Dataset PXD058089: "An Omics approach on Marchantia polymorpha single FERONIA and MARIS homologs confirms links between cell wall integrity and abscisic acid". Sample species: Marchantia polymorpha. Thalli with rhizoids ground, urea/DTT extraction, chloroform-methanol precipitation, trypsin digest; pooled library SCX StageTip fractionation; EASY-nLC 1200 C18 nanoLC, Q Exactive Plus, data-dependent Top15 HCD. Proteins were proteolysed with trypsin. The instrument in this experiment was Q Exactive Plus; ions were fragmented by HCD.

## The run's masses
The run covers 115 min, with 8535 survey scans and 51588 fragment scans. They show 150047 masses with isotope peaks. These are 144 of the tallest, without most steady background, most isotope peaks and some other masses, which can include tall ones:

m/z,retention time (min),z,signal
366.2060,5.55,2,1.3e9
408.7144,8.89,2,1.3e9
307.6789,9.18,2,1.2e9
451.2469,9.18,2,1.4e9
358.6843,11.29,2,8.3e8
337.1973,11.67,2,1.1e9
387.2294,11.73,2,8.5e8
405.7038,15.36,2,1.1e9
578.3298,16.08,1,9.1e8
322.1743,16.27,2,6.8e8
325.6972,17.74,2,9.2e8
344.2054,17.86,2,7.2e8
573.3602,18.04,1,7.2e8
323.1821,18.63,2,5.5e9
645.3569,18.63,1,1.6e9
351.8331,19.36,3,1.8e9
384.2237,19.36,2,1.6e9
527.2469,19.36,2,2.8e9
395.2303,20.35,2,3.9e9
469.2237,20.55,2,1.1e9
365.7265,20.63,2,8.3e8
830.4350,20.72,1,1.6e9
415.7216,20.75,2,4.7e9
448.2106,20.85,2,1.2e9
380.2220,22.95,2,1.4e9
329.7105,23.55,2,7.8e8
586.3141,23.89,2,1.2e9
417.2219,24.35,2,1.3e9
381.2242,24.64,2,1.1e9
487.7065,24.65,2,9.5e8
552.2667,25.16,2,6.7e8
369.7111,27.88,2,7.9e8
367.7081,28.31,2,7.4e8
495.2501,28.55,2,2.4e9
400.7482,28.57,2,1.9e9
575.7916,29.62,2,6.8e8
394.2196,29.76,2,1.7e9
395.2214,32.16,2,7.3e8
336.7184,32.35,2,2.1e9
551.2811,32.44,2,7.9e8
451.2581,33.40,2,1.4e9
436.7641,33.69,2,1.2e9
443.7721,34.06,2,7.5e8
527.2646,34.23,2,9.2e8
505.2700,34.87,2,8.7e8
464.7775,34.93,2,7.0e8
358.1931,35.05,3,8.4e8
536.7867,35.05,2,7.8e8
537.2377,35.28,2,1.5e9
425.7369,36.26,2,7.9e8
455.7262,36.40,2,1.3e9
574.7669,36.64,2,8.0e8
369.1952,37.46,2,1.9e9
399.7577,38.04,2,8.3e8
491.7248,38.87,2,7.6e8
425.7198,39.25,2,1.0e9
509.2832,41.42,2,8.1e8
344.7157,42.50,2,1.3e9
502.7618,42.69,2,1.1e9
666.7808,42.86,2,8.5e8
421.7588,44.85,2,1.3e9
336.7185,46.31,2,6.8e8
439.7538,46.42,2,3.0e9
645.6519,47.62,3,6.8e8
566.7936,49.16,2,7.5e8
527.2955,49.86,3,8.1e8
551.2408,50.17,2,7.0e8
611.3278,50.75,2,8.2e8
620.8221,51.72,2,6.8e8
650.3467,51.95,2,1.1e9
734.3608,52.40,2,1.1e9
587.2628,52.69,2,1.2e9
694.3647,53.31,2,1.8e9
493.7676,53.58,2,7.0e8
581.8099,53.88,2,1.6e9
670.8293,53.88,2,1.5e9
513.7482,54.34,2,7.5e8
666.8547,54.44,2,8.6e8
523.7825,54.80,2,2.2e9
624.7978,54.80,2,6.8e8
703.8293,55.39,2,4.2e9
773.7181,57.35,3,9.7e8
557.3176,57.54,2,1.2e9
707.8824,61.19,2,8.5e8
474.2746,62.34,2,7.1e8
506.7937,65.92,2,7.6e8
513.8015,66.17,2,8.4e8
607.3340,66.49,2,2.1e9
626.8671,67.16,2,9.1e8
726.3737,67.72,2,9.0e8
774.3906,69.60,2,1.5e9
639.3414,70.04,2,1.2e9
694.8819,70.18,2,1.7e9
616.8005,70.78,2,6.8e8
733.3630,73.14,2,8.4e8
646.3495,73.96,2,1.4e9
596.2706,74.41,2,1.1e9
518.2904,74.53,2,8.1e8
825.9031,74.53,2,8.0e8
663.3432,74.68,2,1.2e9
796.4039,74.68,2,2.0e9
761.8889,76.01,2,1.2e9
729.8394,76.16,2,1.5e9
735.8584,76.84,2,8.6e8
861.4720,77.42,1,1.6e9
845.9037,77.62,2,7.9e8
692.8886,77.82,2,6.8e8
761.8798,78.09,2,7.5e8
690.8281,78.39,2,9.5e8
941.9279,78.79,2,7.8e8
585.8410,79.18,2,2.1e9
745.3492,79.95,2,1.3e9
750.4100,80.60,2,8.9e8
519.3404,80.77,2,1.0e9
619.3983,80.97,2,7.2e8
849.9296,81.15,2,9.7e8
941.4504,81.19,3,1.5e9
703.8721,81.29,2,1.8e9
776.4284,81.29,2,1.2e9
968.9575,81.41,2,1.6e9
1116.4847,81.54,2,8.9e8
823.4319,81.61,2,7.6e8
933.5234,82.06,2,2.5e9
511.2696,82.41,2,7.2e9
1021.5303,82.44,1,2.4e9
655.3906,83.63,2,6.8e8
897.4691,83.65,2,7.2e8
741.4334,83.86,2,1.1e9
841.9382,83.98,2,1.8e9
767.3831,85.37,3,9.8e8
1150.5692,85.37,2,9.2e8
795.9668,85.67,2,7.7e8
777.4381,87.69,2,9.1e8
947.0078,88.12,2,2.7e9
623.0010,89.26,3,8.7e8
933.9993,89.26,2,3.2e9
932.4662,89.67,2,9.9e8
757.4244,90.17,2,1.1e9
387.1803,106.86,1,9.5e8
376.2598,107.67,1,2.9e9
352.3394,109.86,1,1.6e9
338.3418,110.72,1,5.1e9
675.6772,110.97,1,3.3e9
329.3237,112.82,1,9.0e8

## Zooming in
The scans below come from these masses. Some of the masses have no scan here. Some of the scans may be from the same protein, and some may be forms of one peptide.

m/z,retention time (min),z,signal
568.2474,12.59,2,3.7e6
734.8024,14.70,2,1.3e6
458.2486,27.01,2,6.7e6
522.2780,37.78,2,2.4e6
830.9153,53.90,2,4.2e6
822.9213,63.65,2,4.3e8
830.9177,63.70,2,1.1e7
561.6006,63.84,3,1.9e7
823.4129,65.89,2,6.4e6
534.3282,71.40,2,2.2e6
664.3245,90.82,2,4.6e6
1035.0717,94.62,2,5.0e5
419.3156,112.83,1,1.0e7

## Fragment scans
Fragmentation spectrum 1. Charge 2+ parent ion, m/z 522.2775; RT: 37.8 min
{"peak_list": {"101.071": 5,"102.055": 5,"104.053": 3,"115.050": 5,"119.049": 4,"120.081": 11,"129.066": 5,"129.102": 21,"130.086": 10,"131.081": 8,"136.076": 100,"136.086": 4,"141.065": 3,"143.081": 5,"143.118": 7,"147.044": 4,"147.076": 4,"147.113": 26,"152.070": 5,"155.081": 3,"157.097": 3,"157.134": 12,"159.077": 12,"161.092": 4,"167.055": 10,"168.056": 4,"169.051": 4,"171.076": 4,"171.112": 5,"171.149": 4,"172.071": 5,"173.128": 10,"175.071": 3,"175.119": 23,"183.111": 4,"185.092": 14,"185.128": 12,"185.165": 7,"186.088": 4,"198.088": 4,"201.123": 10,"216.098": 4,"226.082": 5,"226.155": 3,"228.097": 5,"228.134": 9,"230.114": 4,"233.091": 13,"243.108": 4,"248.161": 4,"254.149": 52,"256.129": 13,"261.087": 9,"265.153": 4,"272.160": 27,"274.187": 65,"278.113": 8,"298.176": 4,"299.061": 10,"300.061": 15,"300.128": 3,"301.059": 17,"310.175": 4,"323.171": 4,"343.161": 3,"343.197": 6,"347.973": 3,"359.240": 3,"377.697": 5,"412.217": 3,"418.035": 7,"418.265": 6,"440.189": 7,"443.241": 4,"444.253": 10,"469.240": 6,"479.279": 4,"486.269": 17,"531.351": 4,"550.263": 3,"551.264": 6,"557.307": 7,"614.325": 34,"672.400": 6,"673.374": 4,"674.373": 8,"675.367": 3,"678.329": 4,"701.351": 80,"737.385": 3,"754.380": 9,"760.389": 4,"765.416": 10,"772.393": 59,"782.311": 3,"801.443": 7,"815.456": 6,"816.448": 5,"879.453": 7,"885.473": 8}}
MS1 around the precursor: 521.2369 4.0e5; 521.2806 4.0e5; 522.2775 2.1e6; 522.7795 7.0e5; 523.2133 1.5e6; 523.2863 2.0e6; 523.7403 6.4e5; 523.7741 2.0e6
Annotated peaks: y1 +R = 175.119, y2 +V = 274.187, y4 +PD = 486.269, y5 +A = 557.307, y6 +G = 614.325, y7 +S = 701.351, y8 +A = 772.393, y9 +L = 885.473, y9²⁺ = 443.241, b2 +AS = 159.077, b3 +L = 272.160, b4 +A = 343.197, y8-H2O = 754.380, y8-H2O²⁺ = 377.697, b2-H2O = 141.065, b3-H2O = 254.149, b5-H2O = 412.217, b6-H2O = 469.240, a2 = 131.081, int(GA-CO) = 101.071, int(GA) = 129.066, int(LA-CO) = 157.134, int(SL-CO) = 173.128, int(SL-H2O) = 183.111, int(LA) = 185.128, int(ASG-H2O) = 198.088, int(SL) = 201.123, int(ASG) = 216.098
Possible identities:
* ASLASGAPDVR (high, 99%)
Source protein: N-acetyltransferase domain-containing protein (AXG93_872s1070, A0A176VJK2)

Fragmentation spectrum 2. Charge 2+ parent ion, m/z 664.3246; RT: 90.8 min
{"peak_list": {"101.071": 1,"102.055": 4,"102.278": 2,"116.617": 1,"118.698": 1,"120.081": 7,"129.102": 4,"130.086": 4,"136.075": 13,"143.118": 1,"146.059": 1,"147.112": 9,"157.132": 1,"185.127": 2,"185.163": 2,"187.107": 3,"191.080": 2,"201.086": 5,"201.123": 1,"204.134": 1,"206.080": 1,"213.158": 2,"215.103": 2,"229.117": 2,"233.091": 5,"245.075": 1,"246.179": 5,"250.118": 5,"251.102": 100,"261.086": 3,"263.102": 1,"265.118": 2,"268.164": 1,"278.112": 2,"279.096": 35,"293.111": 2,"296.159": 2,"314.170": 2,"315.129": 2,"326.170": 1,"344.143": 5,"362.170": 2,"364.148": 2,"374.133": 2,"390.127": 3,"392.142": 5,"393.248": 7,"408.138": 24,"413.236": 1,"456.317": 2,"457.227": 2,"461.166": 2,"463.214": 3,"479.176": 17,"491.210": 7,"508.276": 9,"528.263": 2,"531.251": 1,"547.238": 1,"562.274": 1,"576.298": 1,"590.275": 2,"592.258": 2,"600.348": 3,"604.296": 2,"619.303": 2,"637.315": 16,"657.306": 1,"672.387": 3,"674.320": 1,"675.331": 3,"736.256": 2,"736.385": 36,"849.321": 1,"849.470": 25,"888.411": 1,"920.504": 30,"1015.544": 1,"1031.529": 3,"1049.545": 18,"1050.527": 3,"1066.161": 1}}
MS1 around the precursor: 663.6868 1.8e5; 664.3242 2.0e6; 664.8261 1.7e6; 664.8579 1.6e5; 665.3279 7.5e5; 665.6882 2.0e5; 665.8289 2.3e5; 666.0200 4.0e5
Annotated peaks: y1 +K = 147.112, y2 +V = 246.179, y3 +F = 393.248, y4 +D = 508.276, y5 +E = 637.315, y6 +V = 736.385, y7 +I = 849.470, y8 +A = 920.504, y9 +E = 1049.545, b2 +DY = 279.096, b3 +E = 408.138, b4 +A = 479.176, b5 +I = 592.258, y1-H2O = 129.102, y1-NH3 = 130.086, y5-H2O = 619.303, y9-H2O = 1031.529, b2-H2O = 261.086, b3-H2O = 390.127, b4-H2O = 461.166, a2 = 251.102, int(AI-CO) = 157.132, int(AI) = 185.127, int(IV-CO) = 185.163, int(EA) = 201.086, int(VE-CO) = 201.123, int(IV) = 213.158, int(VE) = 229.117, int(ED) = 245.075, int(DF) = 263.102, int(YE-CO) = 265.118, int(YE) = 293.111, int(EAI-H2O) = 296.159, int(EAI) = 314.170, int(VED) = 344.143, int(DFV) = 362.170, int(YEA) = 364.148, int(EDF-H2O) = 374.133, int(EDF) = 392.142, int(EAIV) = 413.236, int(IVED) = 457.227, int(VEDF) = 491.210, imm. E = 102.055, imm. F = 120.081, imm. Y = 136.075
Possible identities:
* DYEAIVEDFVK (high, 99%)
Source protein: Protein kinase domain-containing protein (AXG93_4905s1280, A0A176VHJ8)

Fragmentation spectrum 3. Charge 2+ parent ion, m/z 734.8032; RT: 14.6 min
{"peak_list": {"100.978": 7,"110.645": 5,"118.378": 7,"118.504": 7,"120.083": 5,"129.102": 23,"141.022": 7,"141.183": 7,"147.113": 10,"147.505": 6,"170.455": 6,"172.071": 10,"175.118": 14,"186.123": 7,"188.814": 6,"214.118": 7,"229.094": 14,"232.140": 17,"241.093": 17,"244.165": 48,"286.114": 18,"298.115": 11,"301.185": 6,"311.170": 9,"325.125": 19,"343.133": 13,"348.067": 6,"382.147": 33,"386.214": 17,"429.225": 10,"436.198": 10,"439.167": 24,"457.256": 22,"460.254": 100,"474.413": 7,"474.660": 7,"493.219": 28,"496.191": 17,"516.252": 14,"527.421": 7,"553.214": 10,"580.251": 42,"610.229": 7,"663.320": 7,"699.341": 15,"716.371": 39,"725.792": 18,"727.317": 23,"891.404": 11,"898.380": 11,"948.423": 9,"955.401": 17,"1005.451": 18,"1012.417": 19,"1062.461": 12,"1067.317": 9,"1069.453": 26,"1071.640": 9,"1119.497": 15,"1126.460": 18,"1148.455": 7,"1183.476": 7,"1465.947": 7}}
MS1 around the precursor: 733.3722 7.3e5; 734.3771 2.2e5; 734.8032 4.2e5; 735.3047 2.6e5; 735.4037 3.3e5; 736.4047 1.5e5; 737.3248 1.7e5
Annotated peaks: y1 +R = 175.118, y2 +G = 232.140, y4 +GM[Oxidation] = 436.198, y5 +G = 493.219, y6 +S = 580.251, y7 +F = 727.317, y9 +GN = 898.380, y10 +G = 955.401, y11 +G = 1012.417, y12 +G = 1069.453, y13 +G = 1126.460, y14 +G = 1183.476, b3 +GGG = 172.071, b4 +G = 229.094, b5 +G = 286.114, b6 +G = 343.133, y6-CH4SO = 516.252, y7-CH4SO = 663.320, y10-CH4SO = 891.404, y11-CH4SO = 948.423, y12-CH4SO = 1005.451, y13-CH4SO = 1062.461, y14-CH4SO = 1119.497, b6-H2O = 325.125, b7-H2O = 382.147, b8-H2O = 439.167, b9-H2O = 496.191, b10-H2O = 553.214, b11-H2O = 610.229, p-H2O²⁺ = 725.792, imm. F = 120.083
Possible identities:
* GGGGGGGGGGGNFSGGM[Oxidation]GR (high, 99%)
Source protein: Uncharacterized protein (AXG93_1923s1010, A0A176VF35)

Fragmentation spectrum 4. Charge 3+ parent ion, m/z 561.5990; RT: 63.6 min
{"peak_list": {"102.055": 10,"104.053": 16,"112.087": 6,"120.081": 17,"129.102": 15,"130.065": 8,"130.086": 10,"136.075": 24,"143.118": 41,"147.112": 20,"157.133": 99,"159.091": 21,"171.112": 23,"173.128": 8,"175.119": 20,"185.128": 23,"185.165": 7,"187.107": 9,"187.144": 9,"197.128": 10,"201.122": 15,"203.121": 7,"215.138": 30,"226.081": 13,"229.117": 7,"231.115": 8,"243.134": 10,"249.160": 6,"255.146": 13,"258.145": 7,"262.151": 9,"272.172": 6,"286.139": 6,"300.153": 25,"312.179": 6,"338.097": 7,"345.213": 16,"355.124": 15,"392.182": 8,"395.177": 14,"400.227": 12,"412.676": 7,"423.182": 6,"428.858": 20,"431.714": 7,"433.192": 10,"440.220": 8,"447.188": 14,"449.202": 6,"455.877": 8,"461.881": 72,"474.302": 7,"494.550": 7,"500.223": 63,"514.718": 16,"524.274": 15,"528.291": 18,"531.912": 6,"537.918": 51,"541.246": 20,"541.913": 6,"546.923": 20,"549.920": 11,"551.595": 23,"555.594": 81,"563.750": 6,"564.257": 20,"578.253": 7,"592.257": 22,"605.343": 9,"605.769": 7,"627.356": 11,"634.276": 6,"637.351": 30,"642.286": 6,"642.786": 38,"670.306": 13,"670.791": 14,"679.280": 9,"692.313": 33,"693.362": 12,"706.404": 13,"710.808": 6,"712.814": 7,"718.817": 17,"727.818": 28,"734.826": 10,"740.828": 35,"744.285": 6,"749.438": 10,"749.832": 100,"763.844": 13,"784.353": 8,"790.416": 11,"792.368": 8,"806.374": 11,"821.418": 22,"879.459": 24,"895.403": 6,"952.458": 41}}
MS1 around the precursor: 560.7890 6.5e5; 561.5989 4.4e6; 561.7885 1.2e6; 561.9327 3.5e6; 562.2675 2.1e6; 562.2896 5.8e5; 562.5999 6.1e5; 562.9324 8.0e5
Annotated peaks: nothing assigned
Possible identities: none found

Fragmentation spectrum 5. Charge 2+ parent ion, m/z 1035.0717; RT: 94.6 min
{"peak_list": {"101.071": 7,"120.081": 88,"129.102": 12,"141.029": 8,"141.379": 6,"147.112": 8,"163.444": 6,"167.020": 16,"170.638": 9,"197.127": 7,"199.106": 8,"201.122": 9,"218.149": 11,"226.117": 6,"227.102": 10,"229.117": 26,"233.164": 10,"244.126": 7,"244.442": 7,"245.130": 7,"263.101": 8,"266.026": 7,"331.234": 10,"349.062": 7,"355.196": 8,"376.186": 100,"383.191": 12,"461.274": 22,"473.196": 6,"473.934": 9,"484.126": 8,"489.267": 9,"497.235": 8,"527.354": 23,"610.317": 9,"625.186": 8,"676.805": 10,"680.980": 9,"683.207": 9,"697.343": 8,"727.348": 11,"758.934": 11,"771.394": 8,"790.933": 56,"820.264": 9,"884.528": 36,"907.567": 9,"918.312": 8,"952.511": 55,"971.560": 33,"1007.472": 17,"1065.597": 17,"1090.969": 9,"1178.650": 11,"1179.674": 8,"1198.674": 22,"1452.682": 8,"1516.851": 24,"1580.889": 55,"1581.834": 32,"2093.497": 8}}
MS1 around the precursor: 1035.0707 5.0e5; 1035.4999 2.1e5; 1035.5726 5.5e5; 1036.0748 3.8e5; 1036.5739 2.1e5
Annotated peaks: y1 +K = 147.112, y2 +A = 218.149, y3 +L = 331.234, y5 +PV = 527.354, y8 +PIM[Oxidation] = 884.528, y9 +S = 971.560, y11 +NL = 1198.674, y15 = 1580.889, y15²⁺ = 790.933, b2 +LD = 229.117, b3 +F = 376.186, b4 +I = 489.267, y1-H2O = 129.102, y15-CH4SO²⁺ = 758.934, b6-H2O = 697.343, a2 = 201.122, a4 = 461.274, int(PV) = 197.127, int(PE-CO) = 199.106, int(PE) = 227.102, int(DF) = 263.101, int(PEGV) = 383.191, int(PEGVN) = 497.235, int(PEGVNL) = 610.317, imm. F = 120.081
Possible identities:
* LDFIPEGVNLSPIM[Oxidation]PVLAK (high, 99%)
Source protein: Protein kinase domain-containing protein (AXG93_4905s1280, A0A176VHJ8)

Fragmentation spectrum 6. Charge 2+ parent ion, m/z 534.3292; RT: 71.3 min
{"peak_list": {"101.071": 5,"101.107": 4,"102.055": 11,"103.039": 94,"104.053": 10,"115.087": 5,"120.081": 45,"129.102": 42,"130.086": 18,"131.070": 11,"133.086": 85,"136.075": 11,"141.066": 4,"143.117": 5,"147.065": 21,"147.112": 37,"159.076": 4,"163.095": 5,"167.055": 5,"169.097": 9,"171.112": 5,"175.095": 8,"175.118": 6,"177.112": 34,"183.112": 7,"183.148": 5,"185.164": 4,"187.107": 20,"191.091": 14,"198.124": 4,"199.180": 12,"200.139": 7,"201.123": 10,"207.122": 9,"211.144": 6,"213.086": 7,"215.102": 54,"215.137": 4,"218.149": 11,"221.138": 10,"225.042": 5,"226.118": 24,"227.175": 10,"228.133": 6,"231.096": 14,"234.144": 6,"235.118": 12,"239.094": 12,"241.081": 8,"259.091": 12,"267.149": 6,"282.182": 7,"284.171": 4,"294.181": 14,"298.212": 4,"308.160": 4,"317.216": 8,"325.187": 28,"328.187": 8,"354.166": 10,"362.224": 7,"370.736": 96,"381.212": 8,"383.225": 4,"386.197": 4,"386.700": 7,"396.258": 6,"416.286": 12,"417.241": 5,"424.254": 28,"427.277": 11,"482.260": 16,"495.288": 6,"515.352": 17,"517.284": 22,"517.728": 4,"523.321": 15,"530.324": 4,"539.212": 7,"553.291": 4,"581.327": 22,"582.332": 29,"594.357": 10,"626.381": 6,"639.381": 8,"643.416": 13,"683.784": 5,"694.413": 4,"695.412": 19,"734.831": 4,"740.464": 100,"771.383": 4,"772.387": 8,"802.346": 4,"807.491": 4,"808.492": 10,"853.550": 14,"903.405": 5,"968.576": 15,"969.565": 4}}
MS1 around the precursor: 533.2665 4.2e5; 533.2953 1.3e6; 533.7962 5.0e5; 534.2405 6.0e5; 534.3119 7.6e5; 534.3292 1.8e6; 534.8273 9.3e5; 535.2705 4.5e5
Annotated peaks: y1 +K = 147.112, y2 +A = 218.149, y3 +V = 317.216, y4 +V = 416.286, y5 +V = 515.352, y6 +Q = 643.416, y7 +P = 740.464, y7²⁺ = 370.736, y8 +L = 853.550, y8²⁺ = 427.277, y9 +D = 968.576, b2 +VD = 215.102, b3 +L = 328.187, b5 +PQ = 553.291, y1-H2O = 129.102, y1-NH3 = 130.086, y2-H2O = 200.139, y2-NH3 = 201.123, y6-NH3 = 626.381, y7-NH3²⁺ = 362.224, a2 = 187.107, int(VVV) = 298.212, int(PQV) = 325.187, int(PQVV) = 424.254, int(PQVVV) = 523.321, int(PQVVVA) = 594.357, imm. Q = 101.071, imm. K = 101.107
Possible identities:
* VDLPQVVVAK (high, 99%)
Source protein: Protein kinase domain-containing protein (AXG93_4905s1280, A0A176VHJ8)
Further peaks fit a co-eluting peptide: EELIVTSFK [z=2] - b2 = 259.091, y2 = 294.181, y3 = 381.212, y4 = 482.260, y5 = 581.327, y6 = 694.413, y7 = 807.491

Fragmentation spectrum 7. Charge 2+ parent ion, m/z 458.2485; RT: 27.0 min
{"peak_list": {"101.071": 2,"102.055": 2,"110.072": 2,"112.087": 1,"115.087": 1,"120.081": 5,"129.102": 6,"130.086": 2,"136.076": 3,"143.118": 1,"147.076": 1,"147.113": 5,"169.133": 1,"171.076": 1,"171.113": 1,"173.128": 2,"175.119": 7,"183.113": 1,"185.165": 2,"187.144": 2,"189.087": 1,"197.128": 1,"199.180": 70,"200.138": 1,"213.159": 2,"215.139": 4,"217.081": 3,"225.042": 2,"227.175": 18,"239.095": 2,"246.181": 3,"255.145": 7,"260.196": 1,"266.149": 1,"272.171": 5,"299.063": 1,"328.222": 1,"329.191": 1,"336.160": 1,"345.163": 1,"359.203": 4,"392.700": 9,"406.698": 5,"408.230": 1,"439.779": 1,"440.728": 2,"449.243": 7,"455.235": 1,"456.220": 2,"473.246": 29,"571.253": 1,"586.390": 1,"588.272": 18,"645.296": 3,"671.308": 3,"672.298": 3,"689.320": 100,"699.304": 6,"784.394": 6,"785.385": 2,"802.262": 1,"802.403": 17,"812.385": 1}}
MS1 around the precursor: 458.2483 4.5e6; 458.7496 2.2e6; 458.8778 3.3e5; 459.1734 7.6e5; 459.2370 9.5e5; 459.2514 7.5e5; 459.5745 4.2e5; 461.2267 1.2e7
Annotated peaks: y1 +R = 175.119, y2 +P = 272.171, y3 +S = 359.203, y4 +N = 473.246, y5 +D = 588.272, y6 +T = 689.320, y6²⁺ = 345.163, y7 +L = 802.403, b2 +LL = 227.175, b3 +T = 328.222, y2-NH3 = 255.145, y4-H2O = 455.235, y4-NH3 = 456.220, y6-H2O = 671.308, y6-NH3 = 672.298, y6-H2O²⁺ = 336.160, y7-H2O = 784.394, y7-H2O²⁺ = 392.700, a2 = 199.180, p-H2O²⁺ = 449.243, int(LT-CO) = 187.144, int(TD-CO) = 189.087, int(LT-H2O) = 197.128, int(LT) = 215.139, int(TD) = 217.081, imm. R-NH3 = 112.087
Possible identities:
* LLTDNSPR (high, 99%)
Source protein: Protein kinase domain-containing protein (AXG93_4905s1280, A0A176VHJ8)

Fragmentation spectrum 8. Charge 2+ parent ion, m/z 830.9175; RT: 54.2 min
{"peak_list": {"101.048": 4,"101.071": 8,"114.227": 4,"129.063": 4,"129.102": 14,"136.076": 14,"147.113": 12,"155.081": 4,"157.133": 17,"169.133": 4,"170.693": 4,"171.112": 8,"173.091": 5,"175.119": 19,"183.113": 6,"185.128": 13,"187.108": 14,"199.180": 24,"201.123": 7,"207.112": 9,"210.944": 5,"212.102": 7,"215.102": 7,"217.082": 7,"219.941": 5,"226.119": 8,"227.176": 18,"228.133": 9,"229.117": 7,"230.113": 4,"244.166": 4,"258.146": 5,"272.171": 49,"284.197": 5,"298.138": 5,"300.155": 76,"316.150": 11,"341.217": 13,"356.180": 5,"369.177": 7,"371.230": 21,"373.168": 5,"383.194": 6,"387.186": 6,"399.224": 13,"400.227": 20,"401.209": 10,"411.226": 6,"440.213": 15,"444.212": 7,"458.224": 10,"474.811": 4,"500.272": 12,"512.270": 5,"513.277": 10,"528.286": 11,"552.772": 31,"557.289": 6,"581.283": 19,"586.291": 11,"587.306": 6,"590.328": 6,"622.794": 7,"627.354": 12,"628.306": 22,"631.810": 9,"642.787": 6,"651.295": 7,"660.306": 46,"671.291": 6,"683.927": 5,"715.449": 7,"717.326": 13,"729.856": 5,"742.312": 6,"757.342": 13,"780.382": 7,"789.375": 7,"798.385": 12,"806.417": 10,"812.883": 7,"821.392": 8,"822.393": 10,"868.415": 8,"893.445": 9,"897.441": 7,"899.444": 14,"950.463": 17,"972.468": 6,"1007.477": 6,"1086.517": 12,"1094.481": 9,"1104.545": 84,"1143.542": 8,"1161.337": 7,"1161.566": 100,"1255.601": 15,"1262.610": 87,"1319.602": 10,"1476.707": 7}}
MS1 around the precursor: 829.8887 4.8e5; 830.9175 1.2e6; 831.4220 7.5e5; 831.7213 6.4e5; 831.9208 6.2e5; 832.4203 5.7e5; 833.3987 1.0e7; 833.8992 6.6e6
Annotated peaks: nothing assigned
Possible identities: no peptide assigned

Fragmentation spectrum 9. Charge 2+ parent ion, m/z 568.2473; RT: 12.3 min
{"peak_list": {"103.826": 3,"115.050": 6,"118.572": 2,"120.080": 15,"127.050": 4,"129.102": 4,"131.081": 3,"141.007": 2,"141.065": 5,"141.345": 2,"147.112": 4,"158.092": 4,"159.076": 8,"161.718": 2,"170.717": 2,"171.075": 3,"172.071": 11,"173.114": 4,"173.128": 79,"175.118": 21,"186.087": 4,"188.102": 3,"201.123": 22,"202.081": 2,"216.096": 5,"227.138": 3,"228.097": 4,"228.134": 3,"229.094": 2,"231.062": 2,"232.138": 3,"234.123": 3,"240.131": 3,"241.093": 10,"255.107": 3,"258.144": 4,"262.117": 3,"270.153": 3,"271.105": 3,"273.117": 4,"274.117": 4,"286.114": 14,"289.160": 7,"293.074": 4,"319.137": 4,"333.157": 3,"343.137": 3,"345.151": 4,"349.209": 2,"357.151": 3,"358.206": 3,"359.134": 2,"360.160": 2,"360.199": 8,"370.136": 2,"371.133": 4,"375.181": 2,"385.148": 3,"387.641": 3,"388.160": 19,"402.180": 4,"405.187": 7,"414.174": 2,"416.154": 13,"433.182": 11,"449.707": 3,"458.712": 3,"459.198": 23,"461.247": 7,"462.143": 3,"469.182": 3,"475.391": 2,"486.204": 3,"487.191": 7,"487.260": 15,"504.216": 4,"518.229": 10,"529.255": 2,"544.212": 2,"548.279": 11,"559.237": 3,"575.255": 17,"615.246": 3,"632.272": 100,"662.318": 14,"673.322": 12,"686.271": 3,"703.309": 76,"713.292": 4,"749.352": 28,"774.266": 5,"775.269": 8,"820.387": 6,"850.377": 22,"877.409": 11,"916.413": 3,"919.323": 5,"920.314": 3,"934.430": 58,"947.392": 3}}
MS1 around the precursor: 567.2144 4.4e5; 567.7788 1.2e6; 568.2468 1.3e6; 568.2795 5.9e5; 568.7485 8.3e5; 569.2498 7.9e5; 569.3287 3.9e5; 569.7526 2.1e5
Annotated peaks: y1 +R = 175.118, y6 = 518.229, y7 +G = 575.255, y8 +G = 632.272, y9 +A = 703.309, y10 +F = 850.377, b2 +GG = 115.050, b3 +G = 172.071, b4 +N = 286.114, b5 +F = 433.182, b6 +A = 504.216, y1-NH3 = 158.092, y2-NH3 = 273.117, y8-NH3 = 615.246, y11-NH3 = 947.392, b5-NH3 = 416.154, b6-H2O = 486.204, b6-NH3 = 487.191, b7-NH3 = 544.212, a5 = 405.187, p-H2O²⁺ = 559.237, int(AGG) = 186.087, int(GGN) = 229.094, int(GNF) = 319.137, int(NFA) = 333.157, imm. F = 120.080
Possible identities:
* GGGNFAGGGGGGDR (high, 99%)
Source protein: Uncharacterized protein (AXG93_1923s1010, A0A176VF35)

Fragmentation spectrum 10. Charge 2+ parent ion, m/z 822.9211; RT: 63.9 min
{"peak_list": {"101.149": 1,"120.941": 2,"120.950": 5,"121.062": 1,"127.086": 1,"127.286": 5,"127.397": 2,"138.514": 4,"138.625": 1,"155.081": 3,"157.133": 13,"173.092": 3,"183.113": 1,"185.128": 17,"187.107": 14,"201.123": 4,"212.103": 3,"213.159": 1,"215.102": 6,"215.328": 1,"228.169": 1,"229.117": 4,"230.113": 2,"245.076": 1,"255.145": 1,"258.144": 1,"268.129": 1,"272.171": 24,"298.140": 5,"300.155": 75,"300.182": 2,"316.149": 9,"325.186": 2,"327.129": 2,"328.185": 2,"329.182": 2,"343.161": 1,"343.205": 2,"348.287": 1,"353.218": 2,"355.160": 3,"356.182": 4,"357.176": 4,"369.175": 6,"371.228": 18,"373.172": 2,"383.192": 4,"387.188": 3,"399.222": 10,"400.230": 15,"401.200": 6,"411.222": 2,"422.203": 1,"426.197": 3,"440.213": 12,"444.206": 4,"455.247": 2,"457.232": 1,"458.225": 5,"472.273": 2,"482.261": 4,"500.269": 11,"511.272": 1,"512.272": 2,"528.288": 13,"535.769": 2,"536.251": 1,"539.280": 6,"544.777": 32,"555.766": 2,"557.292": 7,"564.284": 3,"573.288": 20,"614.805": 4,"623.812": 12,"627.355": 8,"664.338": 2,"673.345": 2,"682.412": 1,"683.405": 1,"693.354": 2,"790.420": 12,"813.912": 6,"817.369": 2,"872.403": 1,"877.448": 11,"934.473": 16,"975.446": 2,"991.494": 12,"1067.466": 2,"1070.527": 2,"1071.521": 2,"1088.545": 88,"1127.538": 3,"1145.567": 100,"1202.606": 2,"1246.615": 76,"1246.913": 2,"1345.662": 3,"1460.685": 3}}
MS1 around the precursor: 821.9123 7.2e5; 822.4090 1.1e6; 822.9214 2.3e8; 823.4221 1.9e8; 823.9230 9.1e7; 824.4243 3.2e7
Annotated peaks: y2 +PR = 272.171, y3 +A = 343.205, y4 +G = 400.230, y5 +Q = 528.288, y6 +V = 627.355, y7 +Y = 790.420, y8 +S = 877.448, y9 +G = 934.473, y10 +G = 991.494, y11 +P = 1088.545, y11²⁺ = 544.777, y12 +G = 1145.567, y12²⁺ = 573.288, y13 +T = 1246.615, y13²⁺ = 623.812, y14²⁺ +V = 673.345, b2 +AL = 185.128, b3 +D = 300.155, b4 +V = 399.222, b5 +T = 500.269, b6 +G = 557.292, y2-NH3 = 255.145, y11-H2O = 1070.527, y11-NH3 = 1071.521, y11-H2O²⁺ = 535.769, y12-H2O²⁺ = 564.284, y13-H2O²⁺ = 614.805, y14-H2O²⁺ = 664.338, b5-H2O = 482.261, b6-H2O = 539.280, b8-H2O = 693.354, a2 = 157.133, a4 = 371.228, a5 = 472.273, p-H2O²⁺ = 813.912, int(GP-CO) = 127.086, int(GP) = 155.081, int(VT-H2O) = 183.113, int(DV-CO) = 187.107, int(VT) = 201.123, int(GPG) = 212.103, int(DV) = 215.102, int(LD) = 229.117, int(VTG) = 258.144, int(DVT-H2O) = 298.140, int(DVT) = 316.149, int(LDV) = 328.185, int(DVTG) = 373.172
Possible identities:
* ALDVTGPGGSYVQGAPR (high, 99%)
Source protein: Uncharacterized protein (AXG93_1923s1010, A0A176VF35)

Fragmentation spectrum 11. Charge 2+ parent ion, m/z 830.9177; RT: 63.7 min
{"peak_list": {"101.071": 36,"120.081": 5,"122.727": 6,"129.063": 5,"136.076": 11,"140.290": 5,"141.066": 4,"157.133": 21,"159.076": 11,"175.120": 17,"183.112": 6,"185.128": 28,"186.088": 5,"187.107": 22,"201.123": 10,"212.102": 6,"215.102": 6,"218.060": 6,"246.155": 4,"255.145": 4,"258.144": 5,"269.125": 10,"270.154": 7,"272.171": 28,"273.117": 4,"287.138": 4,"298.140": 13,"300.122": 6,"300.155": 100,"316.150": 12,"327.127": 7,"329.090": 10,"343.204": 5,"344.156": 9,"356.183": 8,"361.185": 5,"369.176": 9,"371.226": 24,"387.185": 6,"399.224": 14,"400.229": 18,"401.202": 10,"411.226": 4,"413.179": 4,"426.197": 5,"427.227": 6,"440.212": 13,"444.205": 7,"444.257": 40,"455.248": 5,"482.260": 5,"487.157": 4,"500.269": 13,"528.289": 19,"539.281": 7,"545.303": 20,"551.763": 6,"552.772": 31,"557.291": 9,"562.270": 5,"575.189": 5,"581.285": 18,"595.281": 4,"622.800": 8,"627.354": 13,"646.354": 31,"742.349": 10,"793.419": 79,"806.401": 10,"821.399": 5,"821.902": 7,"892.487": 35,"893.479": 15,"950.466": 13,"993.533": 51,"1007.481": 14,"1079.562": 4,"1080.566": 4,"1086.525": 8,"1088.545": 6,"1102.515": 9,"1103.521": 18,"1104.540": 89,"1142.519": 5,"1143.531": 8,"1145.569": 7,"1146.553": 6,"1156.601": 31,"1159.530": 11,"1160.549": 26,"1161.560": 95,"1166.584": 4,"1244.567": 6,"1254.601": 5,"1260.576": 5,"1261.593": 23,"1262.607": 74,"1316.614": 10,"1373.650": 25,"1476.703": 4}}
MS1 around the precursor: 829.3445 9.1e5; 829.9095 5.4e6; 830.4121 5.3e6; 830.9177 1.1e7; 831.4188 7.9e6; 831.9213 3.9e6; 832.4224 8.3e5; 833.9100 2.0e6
Annotated peaks: nothing assigned
Possible identities: unassigned

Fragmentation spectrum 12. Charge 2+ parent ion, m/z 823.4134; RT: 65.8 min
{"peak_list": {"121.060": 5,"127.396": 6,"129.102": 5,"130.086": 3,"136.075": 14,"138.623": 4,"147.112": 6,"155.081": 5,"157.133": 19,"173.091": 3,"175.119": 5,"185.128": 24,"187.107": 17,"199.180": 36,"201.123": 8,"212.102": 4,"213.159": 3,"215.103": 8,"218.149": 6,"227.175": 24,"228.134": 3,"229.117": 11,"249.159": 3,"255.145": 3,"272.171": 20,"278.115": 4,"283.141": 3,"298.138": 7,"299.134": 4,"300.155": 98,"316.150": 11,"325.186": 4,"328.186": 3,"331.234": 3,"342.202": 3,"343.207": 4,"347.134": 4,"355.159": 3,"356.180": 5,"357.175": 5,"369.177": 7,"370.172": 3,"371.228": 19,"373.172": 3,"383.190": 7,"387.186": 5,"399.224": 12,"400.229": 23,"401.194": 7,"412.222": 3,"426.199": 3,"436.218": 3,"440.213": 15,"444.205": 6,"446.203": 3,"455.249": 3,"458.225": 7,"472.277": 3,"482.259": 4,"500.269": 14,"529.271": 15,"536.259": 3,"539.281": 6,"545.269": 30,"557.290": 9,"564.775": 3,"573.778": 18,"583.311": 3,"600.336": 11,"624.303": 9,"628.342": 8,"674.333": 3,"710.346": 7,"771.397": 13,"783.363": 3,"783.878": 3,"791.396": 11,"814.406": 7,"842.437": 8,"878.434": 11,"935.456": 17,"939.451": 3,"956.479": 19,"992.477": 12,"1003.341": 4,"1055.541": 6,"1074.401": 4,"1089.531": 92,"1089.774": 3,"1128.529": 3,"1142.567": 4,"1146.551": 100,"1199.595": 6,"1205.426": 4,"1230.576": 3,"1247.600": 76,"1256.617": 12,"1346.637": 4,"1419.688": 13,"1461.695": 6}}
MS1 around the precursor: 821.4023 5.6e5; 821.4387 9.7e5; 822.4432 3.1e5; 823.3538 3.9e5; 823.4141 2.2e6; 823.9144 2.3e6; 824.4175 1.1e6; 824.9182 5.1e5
Compared with scan 10, this peptide measures about 0.98 Da heavier. Recurring here: scan 10's b2, b3, b4, b5, b6, y2, y3 and y4. Moved by the same mass: that scan's y5 to 529.271, y6 to 628.342, y7 to 791.396, y8 to 878.434, y9 to 935.456.
Annotated peaks: y1 +R = 175.119, y2 +P = 272.171, y3 +A = 343.207, y4 +G = 400.229, y5 +Q[Deamidated] = 529.271, y6 +V = 628.342, y7 +Y = 791.396, y8 +S = 878.434, y9 +G = 935.456, y10 +G = 992.477, y11 +P = 1089.531, y11²⁺ = 545.269, y12 +G = 1146.551, y12²⁺ = 573.778, y13 +T = 1247.600, y13²⁺ = 624.303, y15 +DV = 1461.695, b2 +AL = 185.128, b3 +D = 300.155, b4 +V = 399.224, b5 +T = 500.269, b6 +G = 557.290, y2-NH3 = 255.145, y11-H2O²⁺ = 536.259, y12-H2O²⁺ = 564.775, y13-NH3 = 1230.576, b5-H2O = 482.259, b6-H2O = 539.281, a2 = 157.133, a4 = 371.228, a5 = 472.277, p-H2O²⁺ = 814.406, int(GP) = 155.081, int(DV-CO) = 187.107, int(VT) = 201.123, int(GPG) = 212.102, int(DV) = 215.103, int(LD) = 229.117, int(DVT-H2O) = 298.138, int(PGGS) = 299.134, int(DVT) = 316.150, int(LDV) = 328.186, int(Q[Deamidated]GAP) = 355.159, int(VQ[Deamidated]GA) = 357.175, int(DVTG) = 373.172, imm. Y = 136.075
Possible identities:
* ALDVTGPGGSYVQ[Deamidated]GAPR (high, 99%)
Source protein: Uncharacterized protein (AXG93_1923s1010, A0A176VF35)

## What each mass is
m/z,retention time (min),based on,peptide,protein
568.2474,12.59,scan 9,GGGNFAGGGGGGDR,Uncharacterized protein (A0A176VF35)
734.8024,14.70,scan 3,GGGGGGGGGGGNFSGGM[Oxidation]GR,Uncharacterized protein (A0A176VF35)
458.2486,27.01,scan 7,LLTDNSPR,Protein kinase domain-containing protein (A0A176VHJ8)
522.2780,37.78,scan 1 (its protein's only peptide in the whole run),ASLASGAPDVR,N-acetyltransferase domain-containing protein (A0A176VJK2) (rests on one peptide)
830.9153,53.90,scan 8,unassigned,-
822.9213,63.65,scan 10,ALDVTGPGGSYVQGAPR,Uncharacterized protein (A0A176VF35)
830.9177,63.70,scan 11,unassigned,-
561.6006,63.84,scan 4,unassigned,-
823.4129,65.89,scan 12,ALDVTGPGGSYVQ[Deamidated]GAPR,Uncharacterized protein (A0A176VF35)
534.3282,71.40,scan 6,VDLPQVVVAK,Protein kinase domain-containing protein (A0A176VHJ8)
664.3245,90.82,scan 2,DYEAIVEDFVK,Protein kinase domain-containing protein (A0A176VHJ8)
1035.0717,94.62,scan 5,LDFIPEGVNLSPIM[Oxidation]PVLAK,Protein kinase domain-containing protein (A0A176VHJ8)
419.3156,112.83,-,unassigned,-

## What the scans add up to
- Scans 2, 5, 6 and 7: 4 peptides of Protein kinase domain-containing protein (AXG93_4905s1280, A0A176VHJ8). These scans cover residues 345-354, 451-480 and 553-560 of its 778 residues.
- Scans 3, 9, 10 and 12: 3 peptides of Uncharacterized protein (AXG93_1923s1010, A0A176VF35). These scans cover residues 70-86, 96-114 and 122-135 of its 217 residues.